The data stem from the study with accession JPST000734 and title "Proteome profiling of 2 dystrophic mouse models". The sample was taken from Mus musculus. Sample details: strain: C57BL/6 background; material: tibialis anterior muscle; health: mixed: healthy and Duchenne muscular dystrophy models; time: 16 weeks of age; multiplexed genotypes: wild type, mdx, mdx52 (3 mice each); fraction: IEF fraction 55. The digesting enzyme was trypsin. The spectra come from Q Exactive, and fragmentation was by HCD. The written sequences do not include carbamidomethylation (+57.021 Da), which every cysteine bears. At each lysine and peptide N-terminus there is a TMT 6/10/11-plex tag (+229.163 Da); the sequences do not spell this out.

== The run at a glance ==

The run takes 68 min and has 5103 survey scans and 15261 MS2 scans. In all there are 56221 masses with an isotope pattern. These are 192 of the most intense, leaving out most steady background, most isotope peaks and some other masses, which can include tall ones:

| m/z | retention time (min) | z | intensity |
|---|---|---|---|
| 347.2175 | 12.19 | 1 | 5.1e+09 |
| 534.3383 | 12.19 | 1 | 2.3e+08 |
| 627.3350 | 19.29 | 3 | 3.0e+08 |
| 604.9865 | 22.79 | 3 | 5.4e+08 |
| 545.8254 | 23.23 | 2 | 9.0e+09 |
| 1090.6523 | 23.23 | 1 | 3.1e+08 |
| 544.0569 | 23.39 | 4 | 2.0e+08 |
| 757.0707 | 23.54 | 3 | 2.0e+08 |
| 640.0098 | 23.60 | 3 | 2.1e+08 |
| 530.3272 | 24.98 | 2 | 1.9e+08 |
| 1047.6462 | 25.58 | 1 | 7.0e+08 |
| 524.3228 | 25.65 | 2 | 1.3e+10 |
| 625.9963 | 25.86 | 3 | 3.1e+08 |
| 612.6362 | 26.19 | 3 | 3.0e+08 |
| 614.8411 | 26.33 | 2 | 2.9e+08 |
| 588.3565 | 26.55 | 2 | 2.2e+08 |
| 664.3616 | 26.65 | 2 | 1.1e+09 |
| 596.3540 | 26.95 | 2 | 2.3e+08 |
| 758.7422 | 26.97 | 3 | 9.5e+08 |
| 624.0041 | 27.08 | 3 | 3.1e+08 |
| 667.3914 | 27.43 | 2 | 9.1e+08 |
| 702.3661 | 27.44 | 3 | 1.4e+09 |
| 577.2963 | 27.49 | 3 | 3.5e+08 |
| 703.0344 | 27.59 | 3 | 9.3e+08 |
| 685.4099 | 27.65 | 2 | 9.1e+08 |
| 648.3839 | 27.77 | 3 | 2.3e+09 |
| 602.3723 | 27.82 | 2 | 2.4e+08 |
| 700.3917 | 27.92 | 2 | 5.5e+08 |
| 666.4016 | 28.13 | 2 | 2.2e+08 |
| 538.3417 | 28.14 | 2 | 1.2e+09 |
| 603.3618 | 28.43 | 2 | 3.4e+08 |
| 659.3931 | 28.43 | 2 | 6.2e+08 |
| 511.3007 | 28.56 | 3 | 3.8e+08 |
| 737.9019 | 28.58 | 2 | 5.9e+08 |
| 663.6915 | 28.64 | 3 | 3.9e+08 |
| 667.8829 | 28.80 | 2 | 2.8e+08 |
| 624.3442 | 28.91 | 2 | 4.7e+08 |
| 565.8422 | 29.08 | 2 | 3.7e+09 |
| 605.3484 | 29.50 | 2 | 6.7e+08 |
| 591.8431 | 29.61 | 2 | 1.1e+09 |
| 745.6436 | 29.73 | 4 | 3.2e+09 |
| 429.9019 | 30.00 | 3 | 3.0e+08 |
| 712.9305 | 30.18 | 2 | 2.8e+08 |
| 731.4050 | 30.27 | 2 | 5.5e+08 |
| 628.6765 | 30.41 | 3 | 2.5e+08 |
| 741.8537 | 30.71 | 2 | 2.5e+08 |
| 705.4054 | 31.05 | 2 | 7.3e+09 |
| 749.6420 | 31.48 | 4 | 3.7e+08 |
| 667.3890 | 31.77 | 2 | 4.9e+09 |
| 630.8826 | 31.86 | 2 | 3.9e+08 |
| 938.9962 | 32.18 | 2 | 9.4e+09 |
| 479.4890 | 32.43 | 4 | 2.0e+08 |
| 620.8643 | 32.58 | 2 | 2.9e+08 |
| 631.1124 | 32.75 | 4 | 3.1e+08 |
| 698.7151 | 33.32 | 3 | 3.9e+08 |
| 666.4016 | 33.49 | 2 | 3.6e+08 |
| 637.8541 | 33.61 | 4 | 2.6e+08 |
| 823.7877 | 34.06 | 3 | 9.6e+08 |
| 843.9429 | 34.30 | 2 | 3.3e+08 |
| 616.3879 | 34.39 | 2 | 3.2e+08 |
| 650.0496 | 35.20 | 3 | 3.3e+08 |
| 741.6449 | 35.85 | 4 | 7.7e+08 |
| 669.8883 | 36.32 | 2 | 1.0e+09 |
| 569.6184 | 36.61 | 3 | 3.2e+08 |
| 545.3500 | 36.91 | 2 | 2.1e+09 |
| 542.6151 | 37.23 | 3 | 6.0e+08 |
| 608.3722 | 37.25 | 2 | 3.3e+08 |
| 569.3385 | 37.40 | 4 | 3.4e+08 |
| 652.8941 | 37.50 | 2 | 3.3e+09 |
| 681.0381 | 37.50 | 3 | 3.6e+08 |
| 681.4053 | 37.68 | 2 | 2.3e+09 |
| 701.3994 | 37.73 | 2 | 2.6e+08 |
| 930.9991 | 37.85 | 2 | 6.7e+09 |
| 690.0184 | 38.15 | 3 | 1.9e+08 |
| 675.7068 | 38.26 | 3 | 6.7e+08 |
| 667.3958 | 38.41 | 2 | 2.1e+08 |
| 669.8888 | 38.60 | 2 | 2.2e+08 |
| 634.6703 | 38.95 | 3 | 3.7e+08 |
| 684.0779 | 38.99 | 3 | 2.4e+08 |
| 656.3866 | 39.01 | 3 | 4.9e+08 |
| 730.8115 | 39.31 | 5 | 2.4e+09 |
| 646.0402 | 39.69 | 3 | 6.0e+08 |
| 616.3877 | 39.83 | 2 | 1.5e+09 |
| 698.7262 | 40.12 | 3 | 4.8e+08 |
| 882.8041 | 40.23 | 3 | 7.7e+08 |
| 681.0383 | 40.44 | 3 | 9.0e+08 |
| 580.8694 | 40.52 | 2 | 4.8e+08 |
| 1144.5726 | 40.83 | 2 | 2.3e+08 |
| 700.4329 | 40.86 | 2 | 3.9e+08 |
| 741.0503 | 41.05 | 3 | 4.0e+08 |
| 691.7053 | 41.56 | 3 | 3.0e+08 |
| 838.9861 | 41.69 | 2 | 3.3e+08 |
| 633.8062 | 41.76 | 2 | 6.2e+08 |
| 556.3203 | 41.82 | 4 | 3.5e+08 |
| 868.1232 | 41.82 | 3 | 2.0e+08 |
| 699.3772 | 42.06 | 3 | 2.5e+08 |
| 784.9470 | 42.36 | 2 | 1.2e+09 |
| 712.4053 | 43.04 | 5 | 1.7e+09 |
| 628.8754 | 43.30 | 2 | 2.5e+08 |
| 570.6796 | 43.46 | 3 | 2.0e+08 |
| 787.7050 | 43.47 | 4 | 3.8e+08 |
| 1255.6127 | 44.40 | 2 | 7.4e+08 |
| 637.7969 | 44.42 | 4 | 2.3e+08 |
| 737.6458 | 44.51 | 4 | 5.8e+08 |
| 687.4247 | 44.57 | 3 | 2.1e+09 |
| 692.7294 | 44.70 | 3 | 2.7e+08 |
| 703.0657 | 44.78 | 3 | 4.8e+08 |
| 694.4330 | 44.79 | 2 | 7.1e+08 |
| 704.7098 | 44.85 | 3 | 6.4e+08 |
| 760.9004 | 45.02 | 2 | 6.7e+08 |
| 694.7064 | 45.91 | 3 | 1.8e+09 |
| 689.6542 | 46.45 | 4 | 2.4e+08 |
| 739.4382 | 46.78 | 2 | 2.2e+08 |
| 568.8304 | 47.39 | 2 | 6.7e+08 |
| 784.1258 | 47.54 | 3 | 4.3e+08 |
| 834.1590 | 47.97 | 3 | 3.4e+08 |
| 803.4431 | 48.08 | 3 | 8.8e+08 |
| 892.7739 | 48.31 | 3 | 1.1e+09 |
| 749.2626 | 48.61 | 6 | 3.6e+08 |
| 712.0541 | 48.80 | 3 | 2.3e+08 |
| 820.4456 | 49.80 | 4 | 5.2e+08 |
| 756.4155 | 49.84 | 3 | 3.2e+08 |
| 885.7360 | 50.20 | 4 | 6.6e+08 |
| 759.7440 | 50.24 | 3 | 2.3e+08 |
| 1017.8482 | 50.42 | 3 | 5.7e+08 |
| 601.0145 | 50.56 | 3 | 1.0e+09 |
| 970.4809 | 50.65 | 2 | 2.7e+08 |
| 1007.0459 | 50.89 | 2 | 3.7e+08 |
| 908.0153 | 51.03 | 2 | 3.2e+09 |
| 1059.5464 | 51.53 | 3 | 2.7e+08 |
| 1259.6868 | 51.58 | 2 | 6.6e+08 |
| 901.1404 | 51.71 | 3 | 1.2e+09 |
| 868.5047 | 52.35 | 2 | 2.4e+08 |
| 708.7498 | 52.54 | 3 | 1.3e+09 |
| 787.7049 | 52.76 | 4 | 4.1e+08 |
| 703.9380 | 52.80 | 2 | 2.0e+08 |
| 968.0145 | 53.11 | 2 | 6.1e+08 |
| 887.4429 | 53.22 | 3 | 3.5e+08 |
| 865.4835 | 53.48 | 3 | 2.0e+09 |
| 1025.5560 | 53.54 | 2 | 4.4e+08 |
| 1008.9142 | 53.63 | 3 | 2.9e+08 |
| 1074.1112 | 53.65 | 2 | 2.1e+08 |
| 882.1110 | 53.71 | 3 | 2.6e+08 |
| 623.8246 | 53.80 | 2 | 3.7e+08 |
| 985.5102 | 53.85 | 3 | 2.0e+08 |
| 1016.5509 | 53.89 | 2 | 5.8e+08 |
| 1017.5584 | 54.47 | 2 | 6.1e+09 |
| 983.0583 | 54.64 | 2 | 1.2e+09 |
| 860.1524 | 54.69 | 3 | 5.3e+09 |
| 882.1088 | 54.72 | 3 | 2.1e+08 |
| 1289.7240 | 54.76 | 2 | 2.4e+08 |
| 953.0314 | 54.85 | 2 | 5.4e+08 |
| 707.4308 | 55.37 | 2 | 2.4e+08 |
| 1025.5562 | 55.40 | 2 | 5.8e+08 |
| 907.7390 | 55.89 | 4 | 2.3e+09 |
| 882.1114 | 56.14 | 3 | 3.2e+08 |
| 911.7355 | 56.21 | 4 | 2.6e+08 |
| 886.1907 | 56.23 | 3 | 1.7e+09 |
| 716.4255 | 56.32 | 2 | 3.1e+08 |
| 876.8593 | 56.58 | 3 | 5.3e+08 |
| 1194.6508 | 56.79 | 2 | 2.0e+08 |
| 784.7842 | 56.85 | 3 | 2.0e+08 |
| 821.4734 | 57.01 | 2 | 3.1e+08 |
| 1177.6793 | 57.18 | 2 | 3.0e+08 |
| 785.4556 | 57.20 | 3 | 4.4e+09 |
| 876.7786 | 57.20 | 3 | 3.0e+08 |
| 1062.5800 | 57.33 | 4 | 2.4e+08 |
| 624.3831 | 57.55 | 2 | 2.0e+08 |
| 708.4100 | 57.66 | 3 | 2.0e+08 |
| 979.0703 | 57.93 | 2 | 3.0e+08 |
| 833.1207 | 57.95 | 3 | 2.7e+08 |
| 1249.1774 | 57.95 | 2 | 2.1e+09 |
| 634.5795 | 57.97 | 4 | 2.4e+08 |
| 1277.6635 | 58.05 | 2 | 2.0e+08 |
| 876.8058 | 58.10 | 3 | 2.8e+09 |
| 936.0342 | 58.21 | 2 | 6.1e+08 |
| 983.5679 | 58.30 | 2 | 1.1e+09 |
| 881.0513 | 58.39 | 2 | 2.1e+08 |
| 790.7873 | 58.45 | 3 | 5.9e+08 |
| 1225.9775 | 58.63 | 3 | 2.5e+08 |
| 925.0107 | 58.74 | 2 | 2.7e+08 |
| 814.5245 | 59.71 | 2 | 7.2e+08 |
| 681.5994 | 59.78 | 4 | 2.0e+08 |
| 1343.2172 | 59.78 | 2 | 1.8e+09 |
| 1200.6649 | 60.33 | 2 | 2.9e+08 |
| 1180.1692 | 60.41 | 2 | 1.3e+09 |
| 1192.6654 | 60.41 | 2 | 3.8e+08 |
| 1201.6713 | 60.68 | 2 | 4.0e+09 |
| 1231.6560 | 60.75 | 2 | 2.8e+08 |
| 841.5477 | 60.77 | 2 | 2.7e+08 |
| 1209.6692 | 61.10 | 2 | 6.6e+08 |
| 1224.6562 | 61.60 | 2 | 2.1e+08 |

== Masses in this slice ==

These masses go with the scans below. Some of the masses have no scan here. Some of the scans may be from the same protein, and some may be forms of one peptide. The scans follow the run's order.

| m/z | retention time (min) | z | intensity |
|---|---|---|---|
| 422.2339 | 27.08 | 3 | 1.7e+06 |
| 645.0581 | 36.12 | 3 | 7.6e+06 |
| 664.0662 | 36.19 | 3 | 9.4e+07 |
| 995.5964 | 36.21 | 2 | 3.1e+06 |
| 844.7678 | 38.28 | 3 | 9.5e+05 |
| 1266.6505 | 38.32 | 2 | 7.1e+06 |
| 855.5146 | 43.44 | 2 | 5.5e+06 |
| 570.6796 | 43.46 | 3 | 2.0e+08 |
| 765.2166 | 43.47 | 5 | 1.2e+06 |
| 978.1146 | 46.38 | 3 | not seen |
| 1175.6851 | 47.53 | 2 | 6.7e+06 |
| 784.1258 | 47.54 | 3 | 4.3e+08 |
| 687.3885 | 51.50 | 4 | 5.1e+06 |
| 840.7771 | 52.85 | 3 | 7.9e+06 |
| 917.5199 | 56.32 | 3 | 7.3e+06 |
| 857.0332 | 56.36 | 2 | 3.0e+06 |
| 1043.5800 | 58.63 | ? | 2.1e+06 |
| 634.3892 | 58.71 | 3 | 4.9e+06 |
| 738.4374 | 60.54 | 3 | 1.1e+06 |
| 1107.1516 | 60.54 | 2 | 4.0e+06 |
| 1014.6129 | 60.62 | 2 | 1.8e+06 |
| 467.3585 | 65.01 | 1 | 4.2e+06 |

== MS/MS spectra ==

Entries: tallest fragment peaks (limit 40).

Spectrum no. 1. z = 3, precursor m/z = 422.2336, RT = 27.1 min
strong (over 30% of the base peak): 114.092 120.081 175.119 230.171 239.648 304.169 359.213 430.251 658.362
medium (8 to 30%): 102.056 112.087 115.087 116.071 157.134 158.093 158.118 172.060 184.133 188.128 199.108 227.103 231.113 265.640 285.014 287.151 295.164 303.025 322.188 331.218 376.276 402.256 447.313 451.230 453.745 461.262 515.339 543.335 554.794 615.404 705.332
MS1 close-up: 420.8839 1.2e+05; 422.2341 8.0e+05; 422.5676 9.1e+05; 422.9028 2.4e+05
Ions assigned: {"y1": 175.119, "y2": 331.218, "y3^2": 239.648, "y4^2": 304.169, "y7^2": 453.745, "b1": 359.213, "b2": 430.251, "b3": 543.335, "b4": 658.362, "y1-NH3": 158.093, "y3-NH3": 461.262, "y4-H2O^2": 295.164, "y5-NH3": 705.332, "a2": 402.256, "a3": 515.339, "immonium E": 102.056, "immonium R-NH3": 112.087, "immonium F": 120.081, "cleaved tag": 230.171}
ID: EAIDEFRR, firm, 99%
From: Probable phospholipid-transporting ATPase IIB (Atp9b, P98195)

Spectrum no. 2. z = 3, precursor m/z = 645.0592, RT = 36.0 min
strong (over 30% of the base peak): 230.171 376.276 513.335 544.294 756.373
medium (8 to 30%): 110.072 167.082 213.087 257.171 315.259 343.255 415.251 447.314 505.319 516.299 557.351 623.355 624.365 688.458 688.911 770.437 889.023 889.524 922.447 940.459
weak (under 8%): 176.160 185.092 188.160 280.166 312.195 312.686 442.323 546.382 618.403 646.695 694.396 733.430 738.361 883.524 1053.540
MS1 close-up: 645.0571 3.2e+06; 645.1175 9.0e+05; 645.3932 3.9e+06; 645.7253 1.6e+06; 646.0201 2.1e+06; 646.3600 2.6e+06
Ions assigned: {"y1": 376.276, "y2": 447.314, "y3": 546.382, "y5": 688.458, "y9^2": 688.911, "b1": 343.255, "b2": 442.323, "b3": 557.351, "b7^2": 623.355, "b9^2": 694.396, "b11-H2O^2": 770.437, "a1": 315.259, "cleaved tag": 230.171}
ID: LVDSEKDAAVAK, firm, 99%
From: Calsequestrin-1 (Casq1, O09165)

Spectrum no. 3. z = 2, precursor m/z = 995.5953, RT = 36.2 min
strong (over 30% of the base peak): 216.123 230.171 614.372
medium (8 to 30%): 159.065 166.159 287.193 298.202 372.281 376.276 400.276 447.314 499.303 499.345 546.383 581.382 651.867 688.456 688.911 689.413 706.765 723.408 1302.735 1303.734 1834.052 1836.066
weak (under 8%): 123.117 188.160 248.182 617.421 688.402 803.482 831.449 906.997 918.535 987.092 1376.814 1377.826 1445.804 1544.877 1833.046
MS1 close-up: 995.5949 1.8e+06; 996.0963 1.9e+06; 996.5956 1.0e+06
Against scan 2, the neutral mass is about 57.02 Da heavier. The peaks in common include scan 2's y1, y2, y3, y5 and y9^2. Shifted by that mass, divided by the ion's charge: scan 2's b1 to 400.276 (b2 here), b2 to 499.345 (b3 here), b3 to 614.372 (b4 here), b7^2 to 651.867 (b8^2 here).
Ions assigned: {"y1": 376.276, "y2": 447.314, "y3": 546.383, "y4": 617.421, "y5": 688.456, "y6": 803.482, "y9": 1376.814, "y9^2": 688.911, "b1": 287.193, "b2": 400.276, "b3": 499.345, "b4": 614.372, "b8": 1302.735, "b8^2": 651.867, "a2": 372.281, "cleaved tag": 230.171, "y9^2+i": 689.413, "b8+i": 1303.734, "y9+i": 1377.826}
ID: GLVDSEKDAAVAK, firm, 99%
From: Calsequestrin-1 (Casq1, O09165)

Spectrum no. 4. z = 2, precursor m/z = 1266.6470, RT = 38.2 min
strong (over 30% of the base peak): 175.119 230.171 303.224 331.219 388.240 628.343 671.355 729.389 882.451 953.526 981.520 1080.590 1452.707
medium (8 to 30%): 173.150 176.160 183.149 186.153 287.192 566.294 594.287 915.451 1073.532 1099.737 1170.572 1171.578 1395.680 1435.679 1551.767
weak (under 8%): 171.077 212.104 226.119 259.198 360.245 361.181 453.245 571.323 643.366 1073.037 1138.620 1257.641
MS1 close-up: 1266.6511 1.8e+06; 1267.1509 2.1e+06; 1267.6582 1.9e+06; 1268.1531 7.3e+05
Ions assigned: {"y1": 175.119, "y3": 361.181, "y5": 571.323, "y6": 628.343, "y7": 729.389, "y9": 915.451, "y12": 1170.572, "y14": 1395.680, "y15": 1452.707, "y16": 1551.767, "y23^2": 1073.037, "b1": 331.219, "b2": 388.240, "b5": 671.355, "b8": 882.451, "b9": 981.520, "b10": 1080.590, "y15-NH3": 1435.679, "a1": 303.224, "a2": 360.245, "a9": 953.526, "precursor-H2O^2": 1257.641, "GP(+15.99) internal": 171.077, "GPG internal": 212.104, "PQ internal": 226.119, "cleaved tag": 230.171, "y23^2+i": 1073.532}
ID: TGP(+15.99)P(+15.99)GPGGVVGPQGPTGETGPIGER, tentative, 60%; TGPP(+15.99)GP(+15.99)GGVVGPQGPTGETGPIGER, speculative, 15%
From: Collagen alpha-1(XI) chain (Col11a1, Q61245), if the peptide is right

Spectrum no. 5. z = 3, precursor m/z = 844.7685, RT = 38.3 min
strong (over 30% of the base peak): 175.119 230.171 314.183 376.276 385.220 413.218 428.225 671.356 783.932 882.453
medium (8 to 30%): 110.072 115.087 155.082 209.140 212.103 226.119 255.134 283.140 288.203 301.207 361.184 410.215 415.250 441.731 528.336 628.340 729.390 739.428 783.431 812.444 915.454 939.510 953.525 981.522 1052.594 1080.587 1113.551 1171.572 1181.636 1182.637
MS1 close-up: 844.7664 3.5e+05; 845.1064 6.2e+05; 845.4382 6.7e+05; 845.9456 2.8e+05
Ions assigned: {"y1": 175.119, "y3": 361.184, "y6": 628.340, "y7": 729.390, "y9": 915.454, "y11": 1113.551, "b5": 671.356, "b8": 882.453, "b9": 981.522, "b10": 1080.587, "a9": 953.525, "a10": 1052.594, "GPG internal": 212.103, "GPQ internal": 283.140, "cleaved tag": 230.171}
ID: TGP(+15.99)P(+15.99)GPGGVVGPQGPTGETGPIGER, speculative, 35%
From: Collagen alpha-1(XI) chain (Col11a1, Q61245), if the peptide is right

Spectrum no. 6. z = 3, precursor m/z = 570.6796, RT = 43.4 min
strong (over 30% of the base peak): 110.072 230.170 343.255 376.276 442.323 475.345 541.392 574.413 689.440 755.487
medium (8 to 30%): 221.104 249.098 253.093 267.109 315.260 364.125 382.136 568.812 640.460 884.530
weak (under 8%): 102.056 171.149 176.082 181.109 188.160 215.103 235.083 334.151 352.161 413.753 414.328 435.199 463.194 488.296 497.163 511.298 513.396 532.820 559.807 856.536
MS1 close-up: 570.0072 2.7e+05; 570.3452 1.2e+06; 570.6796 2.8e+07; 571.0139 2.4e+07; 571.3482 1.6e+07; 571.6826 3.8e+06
Ions assigned: {"y1": 376.276, "y2": 475.345, "y3": 574.413, "y4": 689.440, "y5^2": 413.753, "b1": 343.255, "b2": 442.323, "b3": 541.392, "b4": 640.460, "b5": 755.487, "b6": 884.530, "b7^2": 511.298, "b8^2": 568.812, "b8-H2O^2": 559.807, "a1": 315.260, "a2": 414.328, "a3": 513.396, "a6": 856.536, "VD internal": 215.103, "EH-H2O internal": 249.098, "HD internal": 253.093, "EH internal": 267.109, "HDV internal": 352.161, "DEH-H2O internal": 364.125, "DEH internal": 382.136, "DEHD internal": 497.163, "immonium E": 102.056, "immonium H": 110.072, "cleaved tag": 230.170}
ID: LVVVDEHDVVK, firm, 99%
From: 5'-AMP-activated protein kinase subunit gamma-1 (Prkag1, O54950)

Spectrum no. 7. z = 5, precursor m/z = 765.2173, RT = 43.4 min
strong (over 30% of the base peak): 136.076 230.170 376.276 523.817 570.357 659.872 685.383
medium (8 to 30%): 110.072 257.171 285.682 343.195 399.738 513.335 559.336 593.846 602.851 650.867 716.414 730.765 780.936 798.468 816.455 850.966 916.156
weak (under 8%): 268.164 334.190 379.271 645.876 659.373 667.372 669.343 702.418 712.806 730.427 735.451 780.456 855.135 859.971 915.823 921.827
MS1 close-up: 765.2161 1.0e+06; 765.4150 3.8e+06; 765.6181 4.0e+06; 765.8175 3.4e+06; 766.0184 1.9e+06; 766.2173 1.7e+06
Ions assigned: {"y1": 376.276, "y2": 513.335, "y2^2": 257.171, "y3": 570.357, "y3^2": 285.682, "b3^2": 379.271, "b6^2": 523.817, "b7^2": 559.336, "b8^2": 602.851, "b9^2": 659.872, "b10^2": 716.414, "b11^2": 780.936, "b12^2": 816.455, "b13^2": 859.971, "b15^3": 730.427, "b20^3": 921.827, "y4-NH3": 667.372, "y4-NH3^2": 334.190, "y5-NH3": 780.456, "b8-H2O^2": 593.846, "b9-H2O^2": 650.867, "b13-H2O^2": 850.966, "immonium H": 110.072, "immonium Y": 136.076, "cleaved tag": 230.170, "b15^3+i": 730.765}
ID: KVASSDASNIEASIKEEDNSYVINGHK, good, 90%
From: Acyl-Coenzyme A dehydrogenase family, member 12 (Acad12, D3Z7X0)

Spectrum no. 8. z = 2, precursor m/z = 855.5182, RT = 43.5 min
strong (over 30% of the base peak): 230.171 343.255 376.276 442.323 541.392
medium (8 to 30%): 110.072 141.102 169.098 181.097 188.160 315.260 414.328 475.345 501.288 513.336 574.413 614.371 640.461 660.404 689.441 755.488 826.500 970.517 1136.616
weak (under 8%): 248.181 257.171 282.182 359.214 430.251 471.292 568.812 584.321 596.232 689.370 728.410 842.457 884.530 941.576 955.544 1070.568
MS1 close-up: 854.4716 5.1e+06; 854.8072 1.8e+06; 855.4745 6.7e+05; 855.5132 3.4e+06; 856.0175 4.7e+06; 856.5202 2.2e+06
The same neutral mass as scan 6, at another charge and at about the same time. Recurring here: that scan's b4, b5, b6, b8^2, y1, y2, y3 and y4.
Ions assigned: {"y1": 376.276, "y2": 475.345, "y3": 574.413, "y4": 689.441, "y5": 826.500, "y6": 955.544, "y7": 1070.568, "b1": 343.255, "b2": 442.323, "b3": 541.392, "b4": 640.461, "b5": 755.488, "b6": 884.530, "b8": 1136.616, "b8^2": 568.812, "a1": 315.260, "a2": 414.328, "immonium H": 110.072, "cleaved tag": 230.171}
ID: LVVVDEHDVVK, firm, 99%
From: 5'-AMP-activated protein kinase subunit gamma-1 (Prkag1, O54950)

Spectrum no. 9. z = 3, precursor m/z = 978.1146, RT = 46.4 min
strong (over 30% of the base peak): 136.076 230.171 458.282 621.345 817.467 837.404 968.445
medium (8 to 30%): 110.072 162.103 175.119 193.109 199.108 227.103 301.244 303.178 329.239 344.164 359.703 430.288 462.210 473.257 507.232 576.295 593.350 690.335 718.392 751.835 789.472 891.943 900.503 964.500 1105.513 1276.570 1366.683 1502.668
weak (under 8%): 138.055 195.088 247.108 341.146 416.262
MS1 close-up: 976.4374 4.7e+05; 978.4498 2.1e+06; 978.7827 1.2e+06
Ions assigned: {"y1": 175.119, "y2": 303.178, "y3": 416.262, "y4": 576.295, "y5": 690.335, "y6": 837.404, "y7": 968.445, "y8": 1105.513, "y10": 1276.570, "y12": 1502.668, "y12^2": 751.835, "b1": 329.239, "b2": 458.282, "b3": 621.345, "b4": 718.392, "b5": 817.467, "b6": 964.500, "b6-CH4SO": 900.503, "b10-CH4SO": 1366.683, "a1": 301.244, "a2": 430.288, "a3": 593.350, "a5": 789.472, "GH internal": 195.088, "PE-CO internal": 199.108, "PE internal": 227.103, "PEN internal": 341.146, "PVM(+15.99) internal": 344.164, "immonium H": 110.072, "immonium Y": 136.076, "cleaved tag": 230.171}
ID: VEYPVM(+15.99)YSTDPENGHMFNCIQR, firm, 99%
From: Glutathione S-transferase 3, mitochondrial (Mgst3, Q9CPU4)

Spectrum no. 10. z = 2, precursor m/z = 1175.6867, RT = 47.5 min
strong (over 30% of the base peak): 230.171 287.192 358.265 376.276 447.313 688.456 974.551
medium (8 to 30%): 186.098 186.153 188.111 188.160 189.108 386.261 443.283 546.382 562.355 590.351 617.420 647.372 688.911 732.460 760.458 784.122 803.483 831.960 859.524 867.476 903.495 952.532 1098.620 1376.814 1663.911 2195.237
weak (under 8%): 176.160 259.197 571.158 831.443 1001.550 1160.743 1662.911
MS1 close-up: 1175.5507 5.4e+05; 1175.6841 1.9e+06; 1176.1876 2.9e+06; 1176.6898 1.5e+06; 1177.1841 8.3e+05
Against scan 3, this peptide measures about 360.18 Da heavier. Shared peaks include that scan's y1, y2, y3, y4, y5, y6, y9 and y9^2. Shifted by that mass, divided by the ion's charge: that scan's b2 to 760.458 (b6 here), b3 to 859.524 (b7 here), b4 to 974.551 (b8 here), b8 to 1662.911 (b12 here), b8^2 to 831.960 (b12^2 here).
Ions assigned: {"y1": 376.276, "y2": 447.313, "y3": 546.382, "y4": 617.420, "y5": 688.456, "y6": 803.483, "y7": 1160.743, "y9": 1376.814, "y9^2": 688.911, "b1": 287.192, "b2": 386.261, "b3": 443.283, "b4": 590.351, "b5": 647.372, "b6": 760.458, "b7": 859.524, "b8": 974.551, "b12": 1662.911, "b12^2": 831.960, "b13^2": 867.476, "b15^2": 952.532, "a1": 259.197, "a2": 358.265, "a4": 562.355, "a6": 732.460, "cleaved tag": 230.171}
ID: GVGFGLVDSEKDAAVAK, firm, 99%
From: Calsequestrin-1 (Casq1, O09165)

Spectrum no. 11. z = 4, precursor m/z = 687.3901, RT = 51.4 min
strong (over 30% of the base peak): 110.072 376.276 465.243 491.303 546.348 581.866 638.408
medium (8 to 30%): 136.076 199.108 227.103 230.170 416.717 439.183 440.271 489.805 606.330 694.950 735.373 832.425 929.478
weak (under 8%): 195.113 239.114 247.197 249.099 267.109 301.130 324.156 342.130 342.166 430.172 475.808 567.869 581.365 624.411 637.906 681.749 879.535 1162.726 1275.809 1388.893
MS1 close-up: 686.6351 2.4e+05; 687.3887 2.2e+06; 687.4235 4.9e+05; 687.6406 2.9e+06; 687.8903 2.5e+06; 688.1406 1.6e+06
Ions assigned: {"y1": 376.276, "y2": 491.303, "y3": 606.330, "y4": 735.373, "y5": 832.425, "y5^2": 416.717, "y6": 929.478, "y6^2": 465.243, "b3": 879.535, "b3^2": 440.271, "b4^2": 489.805, "b5^2": 546.348, "b6": 1162.726, "b6^2": 581.866, "b7": 1275.809, "b7^2": 638.408, "b8": 1388.893, "b8^2": 694.950, "PP internal": 195.113, "EP-CO internal": 199.108, "EP internal": 227.103, "HE-CO internal": 239.114, "HE-H2O internal": 249.099, "HE internal": 267.109, "YH internal": 301.130, "EPP internal": 324.156, "PED internal": 342.130, "YHE internal": 430.172, "PPED internal": 439.183, "immonium H": 110.072, "immonium Y": 136.076, "cleaved tag": 230.170}
ID: KYEVLALLYHEPPEDDK, firm, 99%
From: Calsequestrin-1 (Casq1, O09165)

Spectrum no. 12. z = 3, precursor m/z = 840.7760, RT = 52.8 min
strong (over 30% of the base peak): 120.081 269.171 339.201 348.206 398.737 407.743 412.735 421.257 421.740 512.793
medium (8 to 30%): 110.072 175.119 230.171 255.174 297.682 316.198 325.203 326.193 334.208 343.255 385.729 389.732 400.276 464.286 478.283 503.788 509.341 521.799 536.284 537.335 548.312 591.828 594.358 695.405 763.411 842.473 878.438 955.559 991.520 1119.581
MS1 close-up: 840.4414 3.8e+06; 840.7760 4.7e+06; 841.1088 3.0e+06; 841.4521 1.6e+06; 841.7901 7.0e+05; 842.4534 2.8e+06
Ions assigned: {"y1": 175.119, "y3": 421.257, "y4": 536.284, "y6": 763.411, "y7": 878.438, "y8": 991.520, "y10": 1119.581, "b1": 343.255, "b2": 400.276, "b3": 537.335, "b3^2": 269.171, "b4": 594.358, "b4^2": 297.682, "b5": 695.405, "b5^2": 348.206, "b6": 842.473, "b6^2": 421.740, "b7": 955.559, "b7^2": 478.283, "b8^2": 521.799, "b5-H2O^2": 339.201, "b6-H2O^2": 412.735, "b8-H2O^2": 512.793, "b9-H2O^2": 548.312, "b10-H2O^2": 591.828, "a3": 509.341, "immonium H": 110.072, "immonium F": 120.081, "cleaved tag": 230.171}
ID: IGHGTFLSASEAGALDQVDFVR isolated at M+1, firm, 99%
From: N6-Methyl-AMP deaminase (Mapda, Q80SY6)

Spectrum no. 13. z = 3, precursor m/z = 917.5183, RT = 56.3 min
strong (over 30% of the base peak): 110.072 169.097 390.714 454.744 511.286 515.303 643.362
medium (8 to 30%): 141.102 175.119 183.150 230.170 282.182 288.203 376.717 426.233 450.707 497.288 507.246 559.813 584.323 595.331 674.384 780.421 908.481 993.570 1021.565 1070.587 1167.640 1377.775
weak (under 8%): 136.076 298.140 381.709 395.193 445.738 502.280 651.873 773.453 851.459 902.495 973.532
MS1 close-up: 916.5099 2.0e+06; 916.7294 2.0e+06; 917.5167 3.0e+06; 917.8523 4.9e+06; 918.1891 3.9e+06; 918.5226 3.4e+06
Ions assigned: {"y1": 175.119, "y2": 288.203, "y6": 674.384, "y7": 773.453, "y8": 902.495, "y9": 973.532, "y10": 1070.587, "y11": 1167.640, "y11^2": 584.323, "y13": 1377.775, "b3": 515.303, "b4": 643.362, "b5": 780.421, "b5^2": 390.714, "b6": 851.459, "b6^2": 426.233, "b7": 908.481, "b7^2": 454.744, "b8": 1021.565, "b8^2": 511.286, "b9^2": 559.813, "b10^2": 595.331, "b11^2": 651.873, "b3-H2O": 497.288, "b5-H2O^2": 381.709, "b7-H2O^2": 445.738, "b8-H2O^2": 502.280, "a8": 993.570, "PA-CO internal": 141.102, "PA internal": 169.097, "LPA internal": 282.182, "PAE internal": 298.140, "PPAE internal": 395.193, "immonium H": 110.072, "cleaved tag": 230.170}
ID: LGDQHAGLPALAPIPPAEVSGLEIR, firm, 99%
From: Thrombospondin-3 (Thbs3, Q05895)

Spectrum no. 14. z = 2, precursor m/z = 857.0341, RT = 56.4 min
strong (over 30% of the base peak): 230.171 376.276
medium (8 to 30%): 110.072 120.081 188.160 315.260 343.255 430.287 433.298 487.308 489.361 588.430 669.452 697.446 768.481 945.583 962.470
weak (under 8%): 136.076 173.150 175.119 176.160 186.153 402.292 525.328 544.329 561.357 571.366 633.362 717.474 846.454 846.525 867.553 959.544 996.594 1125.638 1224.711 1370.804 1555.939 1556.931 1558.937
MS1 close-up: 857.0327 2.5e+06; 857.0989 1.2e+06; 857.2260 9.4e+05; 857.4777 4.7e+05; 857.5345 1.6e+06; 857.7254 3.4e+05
Ions assigned: {"y1": 376.276, "y2": 489.361, "y3": 588.430, "y4": 717.474, "y6": 945.583, "y11": 1370.804, "b1": 343.255, "b2": 430.287, "b3": 487.308, "b5": 697.446, "b6": 768.481, "b7": 867.553, "b8": 996.594, "b9": 1125.638, "b10": 1224.711, "a1": 315.260, "a2": 402.292, "a5": 669.452, "cleaved tag": 230.171}
ID: LSGPLAVEEVLK, firm, 99%
From: [F-actin]-monooxygenase MICAL3 (Mical3, Q8CJ19)

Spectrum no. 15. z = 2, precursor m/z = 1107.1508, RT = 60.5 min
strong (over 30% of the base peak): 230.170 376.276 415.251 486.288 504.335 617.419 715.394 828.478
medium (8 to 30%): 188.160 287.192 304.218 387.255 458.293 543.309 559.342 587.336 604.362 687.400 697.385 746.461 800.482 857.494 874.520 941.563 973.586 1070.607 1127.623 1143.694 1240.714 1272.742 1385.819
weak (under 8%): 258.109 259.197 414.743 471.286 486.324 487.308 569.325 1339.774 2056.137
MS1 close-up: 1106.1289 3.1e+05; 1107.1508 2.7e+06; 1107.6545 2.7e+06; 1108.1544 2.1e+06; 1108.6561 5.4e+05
Ions assigned: {"y1": 376.276, "y2": 504.335, "y3": 617.419, "y4": 746.461, "y5": 874.520, "y6": 973.586, "y8": 1143.694, "y9": 1272.742, "y10": 1385.819, "b1": 287.192, "b2": 415.251, "b3": 486.288, "b4": 587.336, "b5": 715.394, "b6": 828.478, "b7": 941.563, "b8": 1070.607, "b9": 1127.623, "b10": 1240.714, "b11": 1339.774, "y2-H2O": 486.324, "y2-NH3": 487.308, "y5-NH3": 857.494, "b4-H2O": 569.325, "b5-H2O": 697.385, "a1": 259.197, "a2": 387.255, "a3": 458.293, "a4": 559.342, "a5": 687.400, "a6": 800.482, "QE internal": 258.109, "cleaved tag": 230.170}
ID: GQATQLLEGLVQELQK, firm, 99%
From: Signal transducer and activator of transcription 5A (Stat5a, P42230)

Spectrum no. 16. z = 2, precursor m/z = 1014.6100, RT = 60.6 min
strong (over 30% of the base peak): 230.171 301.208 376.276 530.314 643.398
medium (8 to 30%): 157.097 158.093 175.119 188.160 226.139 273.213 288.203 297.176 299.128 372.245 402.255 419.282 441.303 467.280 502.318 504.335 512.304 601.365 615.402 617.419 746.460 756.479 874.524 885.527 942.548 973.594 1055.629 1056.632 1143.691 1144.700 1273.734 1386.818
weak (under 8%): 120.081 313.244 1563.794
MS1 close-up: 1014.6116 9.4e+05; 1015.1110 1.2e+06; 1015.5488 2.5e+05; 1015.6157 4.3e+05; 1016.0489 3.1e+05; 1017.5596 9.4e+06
Compared with scan 15, this peptide measures about 185.08 Da lighter. Recurring here: that scan's y1, y2, y3, y4, y5, y6 and y8. Shifted by that mass: scan 15's b3 to 301.208 (b1 here), b4 to 402.255 (b2 here), b5 to 530.314 (b3 here), b6 to 643.398 (b4 here), b7 to 756.479 (b5 here).
Ions assigned: {"y1": 376.276, "y2": 504.335, "y3": 617.419, "y4": 746.460, "y5": 874.524, "y6": 973.594, "y8": 1143.691, "b1": 301.208, "b2": 402.255, "b3": 530.314, "b4": 643.398, "b5": 756.479, "b6": 885.527, "b7": 942.548, "b8": 1055.629, "b3-H2O": 512.304, "a1": 273.213, "a3": 502.318, "a4": 615.402, "cleaved tag": 230.171, "b8+i": 1056.632, "y8+i": 1144.700}
ID: ATQLLEGLVQELQK, firm, 99%
From: Signal transducer and activator of transcription 5A (Stat5a, P42230) (or a close relative)

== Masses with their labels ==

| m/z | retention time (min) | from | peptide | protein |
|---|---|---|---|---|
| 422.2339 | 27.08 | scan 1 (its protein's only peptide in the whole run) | EAIDEFRR | Atp9b (rests on one peptide) |
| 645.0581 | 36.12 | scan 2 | LVDSEKDAAVAK | Casq1 |
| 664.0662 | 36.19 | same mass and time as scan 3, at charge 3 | GLVDSEKDAAVAK | Casq1 |
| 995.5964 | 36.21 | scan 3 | GLVDSEKDAAVAK | Casq1 |
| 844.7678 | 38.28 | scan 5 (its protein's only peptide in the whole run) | TGP(+15.99)P(+15.99)GPGGVVGPQGPTGETGPIGER (only a guess) | Col11a1, if the peptide is right (rests on one peptide) |
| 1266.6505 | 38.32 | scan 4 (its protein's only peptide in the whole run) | TGP(+15.99)P(+15.99)GPGGVVGPQGPTGETGPIGER (uncertain) | Col11a1, if the peptide is right (rests on one peptide) |
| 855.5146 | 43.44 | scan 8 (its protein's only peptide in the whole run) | LVVVDEHDVVK | Prkag1 (rests on one peptide) |
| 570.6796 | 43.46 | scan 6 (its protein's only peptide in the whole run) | LVVVDEHDVVK | Prkag1 (rests on one peptide) |
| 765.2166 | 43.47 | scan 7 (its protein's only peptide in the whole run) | KVASSDASNIEASIKEEDNSYVINGHK | Acad12 (rests on one peptide) |
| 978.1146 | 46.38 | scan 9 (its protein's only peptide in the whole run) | VEYPVM(+15.99)YSTDPENGHMFNCIQR | Mgst3 (rests on one peptide) |
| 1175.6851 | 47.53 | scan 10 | GVGFGLVDSEKDAAVAK | Casq1 |
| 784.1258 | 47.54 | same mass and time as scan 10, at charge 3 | GVGFGLVDSEKDAAVAK | Casq1 |
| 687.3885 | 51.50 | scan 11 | KYEVLALLYHEPPEDDK | Casq1 |
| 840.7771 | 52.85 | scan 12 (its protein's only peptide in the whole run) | IGHGTFLSASEAGALDQVDFVR isolated at M+1 | Mapda (rests on one peptide) |
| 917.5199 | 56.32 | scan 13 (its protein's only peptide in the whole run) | LGDQHAGLPALAPIPPAEVSGLEIR | Thbs3 (rests on one peptide) |
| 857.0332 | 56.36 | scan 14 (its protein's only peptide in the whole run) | LSGPLAVEEVLK | Mical3 (rests on one peptide) |
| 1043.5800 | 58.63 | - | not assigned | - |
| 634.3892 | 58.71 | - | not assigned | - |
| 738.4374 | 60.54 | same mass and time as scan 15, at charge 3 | GQATQLLEGLVQELQK | Stat5a |
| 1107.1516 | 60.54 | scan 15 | GQATQLLEGLVQELQK | Stat5a |
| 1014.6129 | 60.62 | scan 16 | ATQLLEGLVQELQK | Stat5a (or a close relative) |
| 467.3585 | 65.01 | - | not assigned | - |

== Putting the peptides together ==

- Scans 2, 3, 10 and 11: 4 peptides of Calsequestrin-1 (Casq1, O09165). These scans cover residues 63-79 and 103-119 of its 405 residues.
- Scans 15 and 16: 2 peptides of Signal transducer and activator of transcription 5A (Stat5a, P42230). These scans cover residues 55-70 of its 793 residues. 1 of the peptides could also come from a close relative.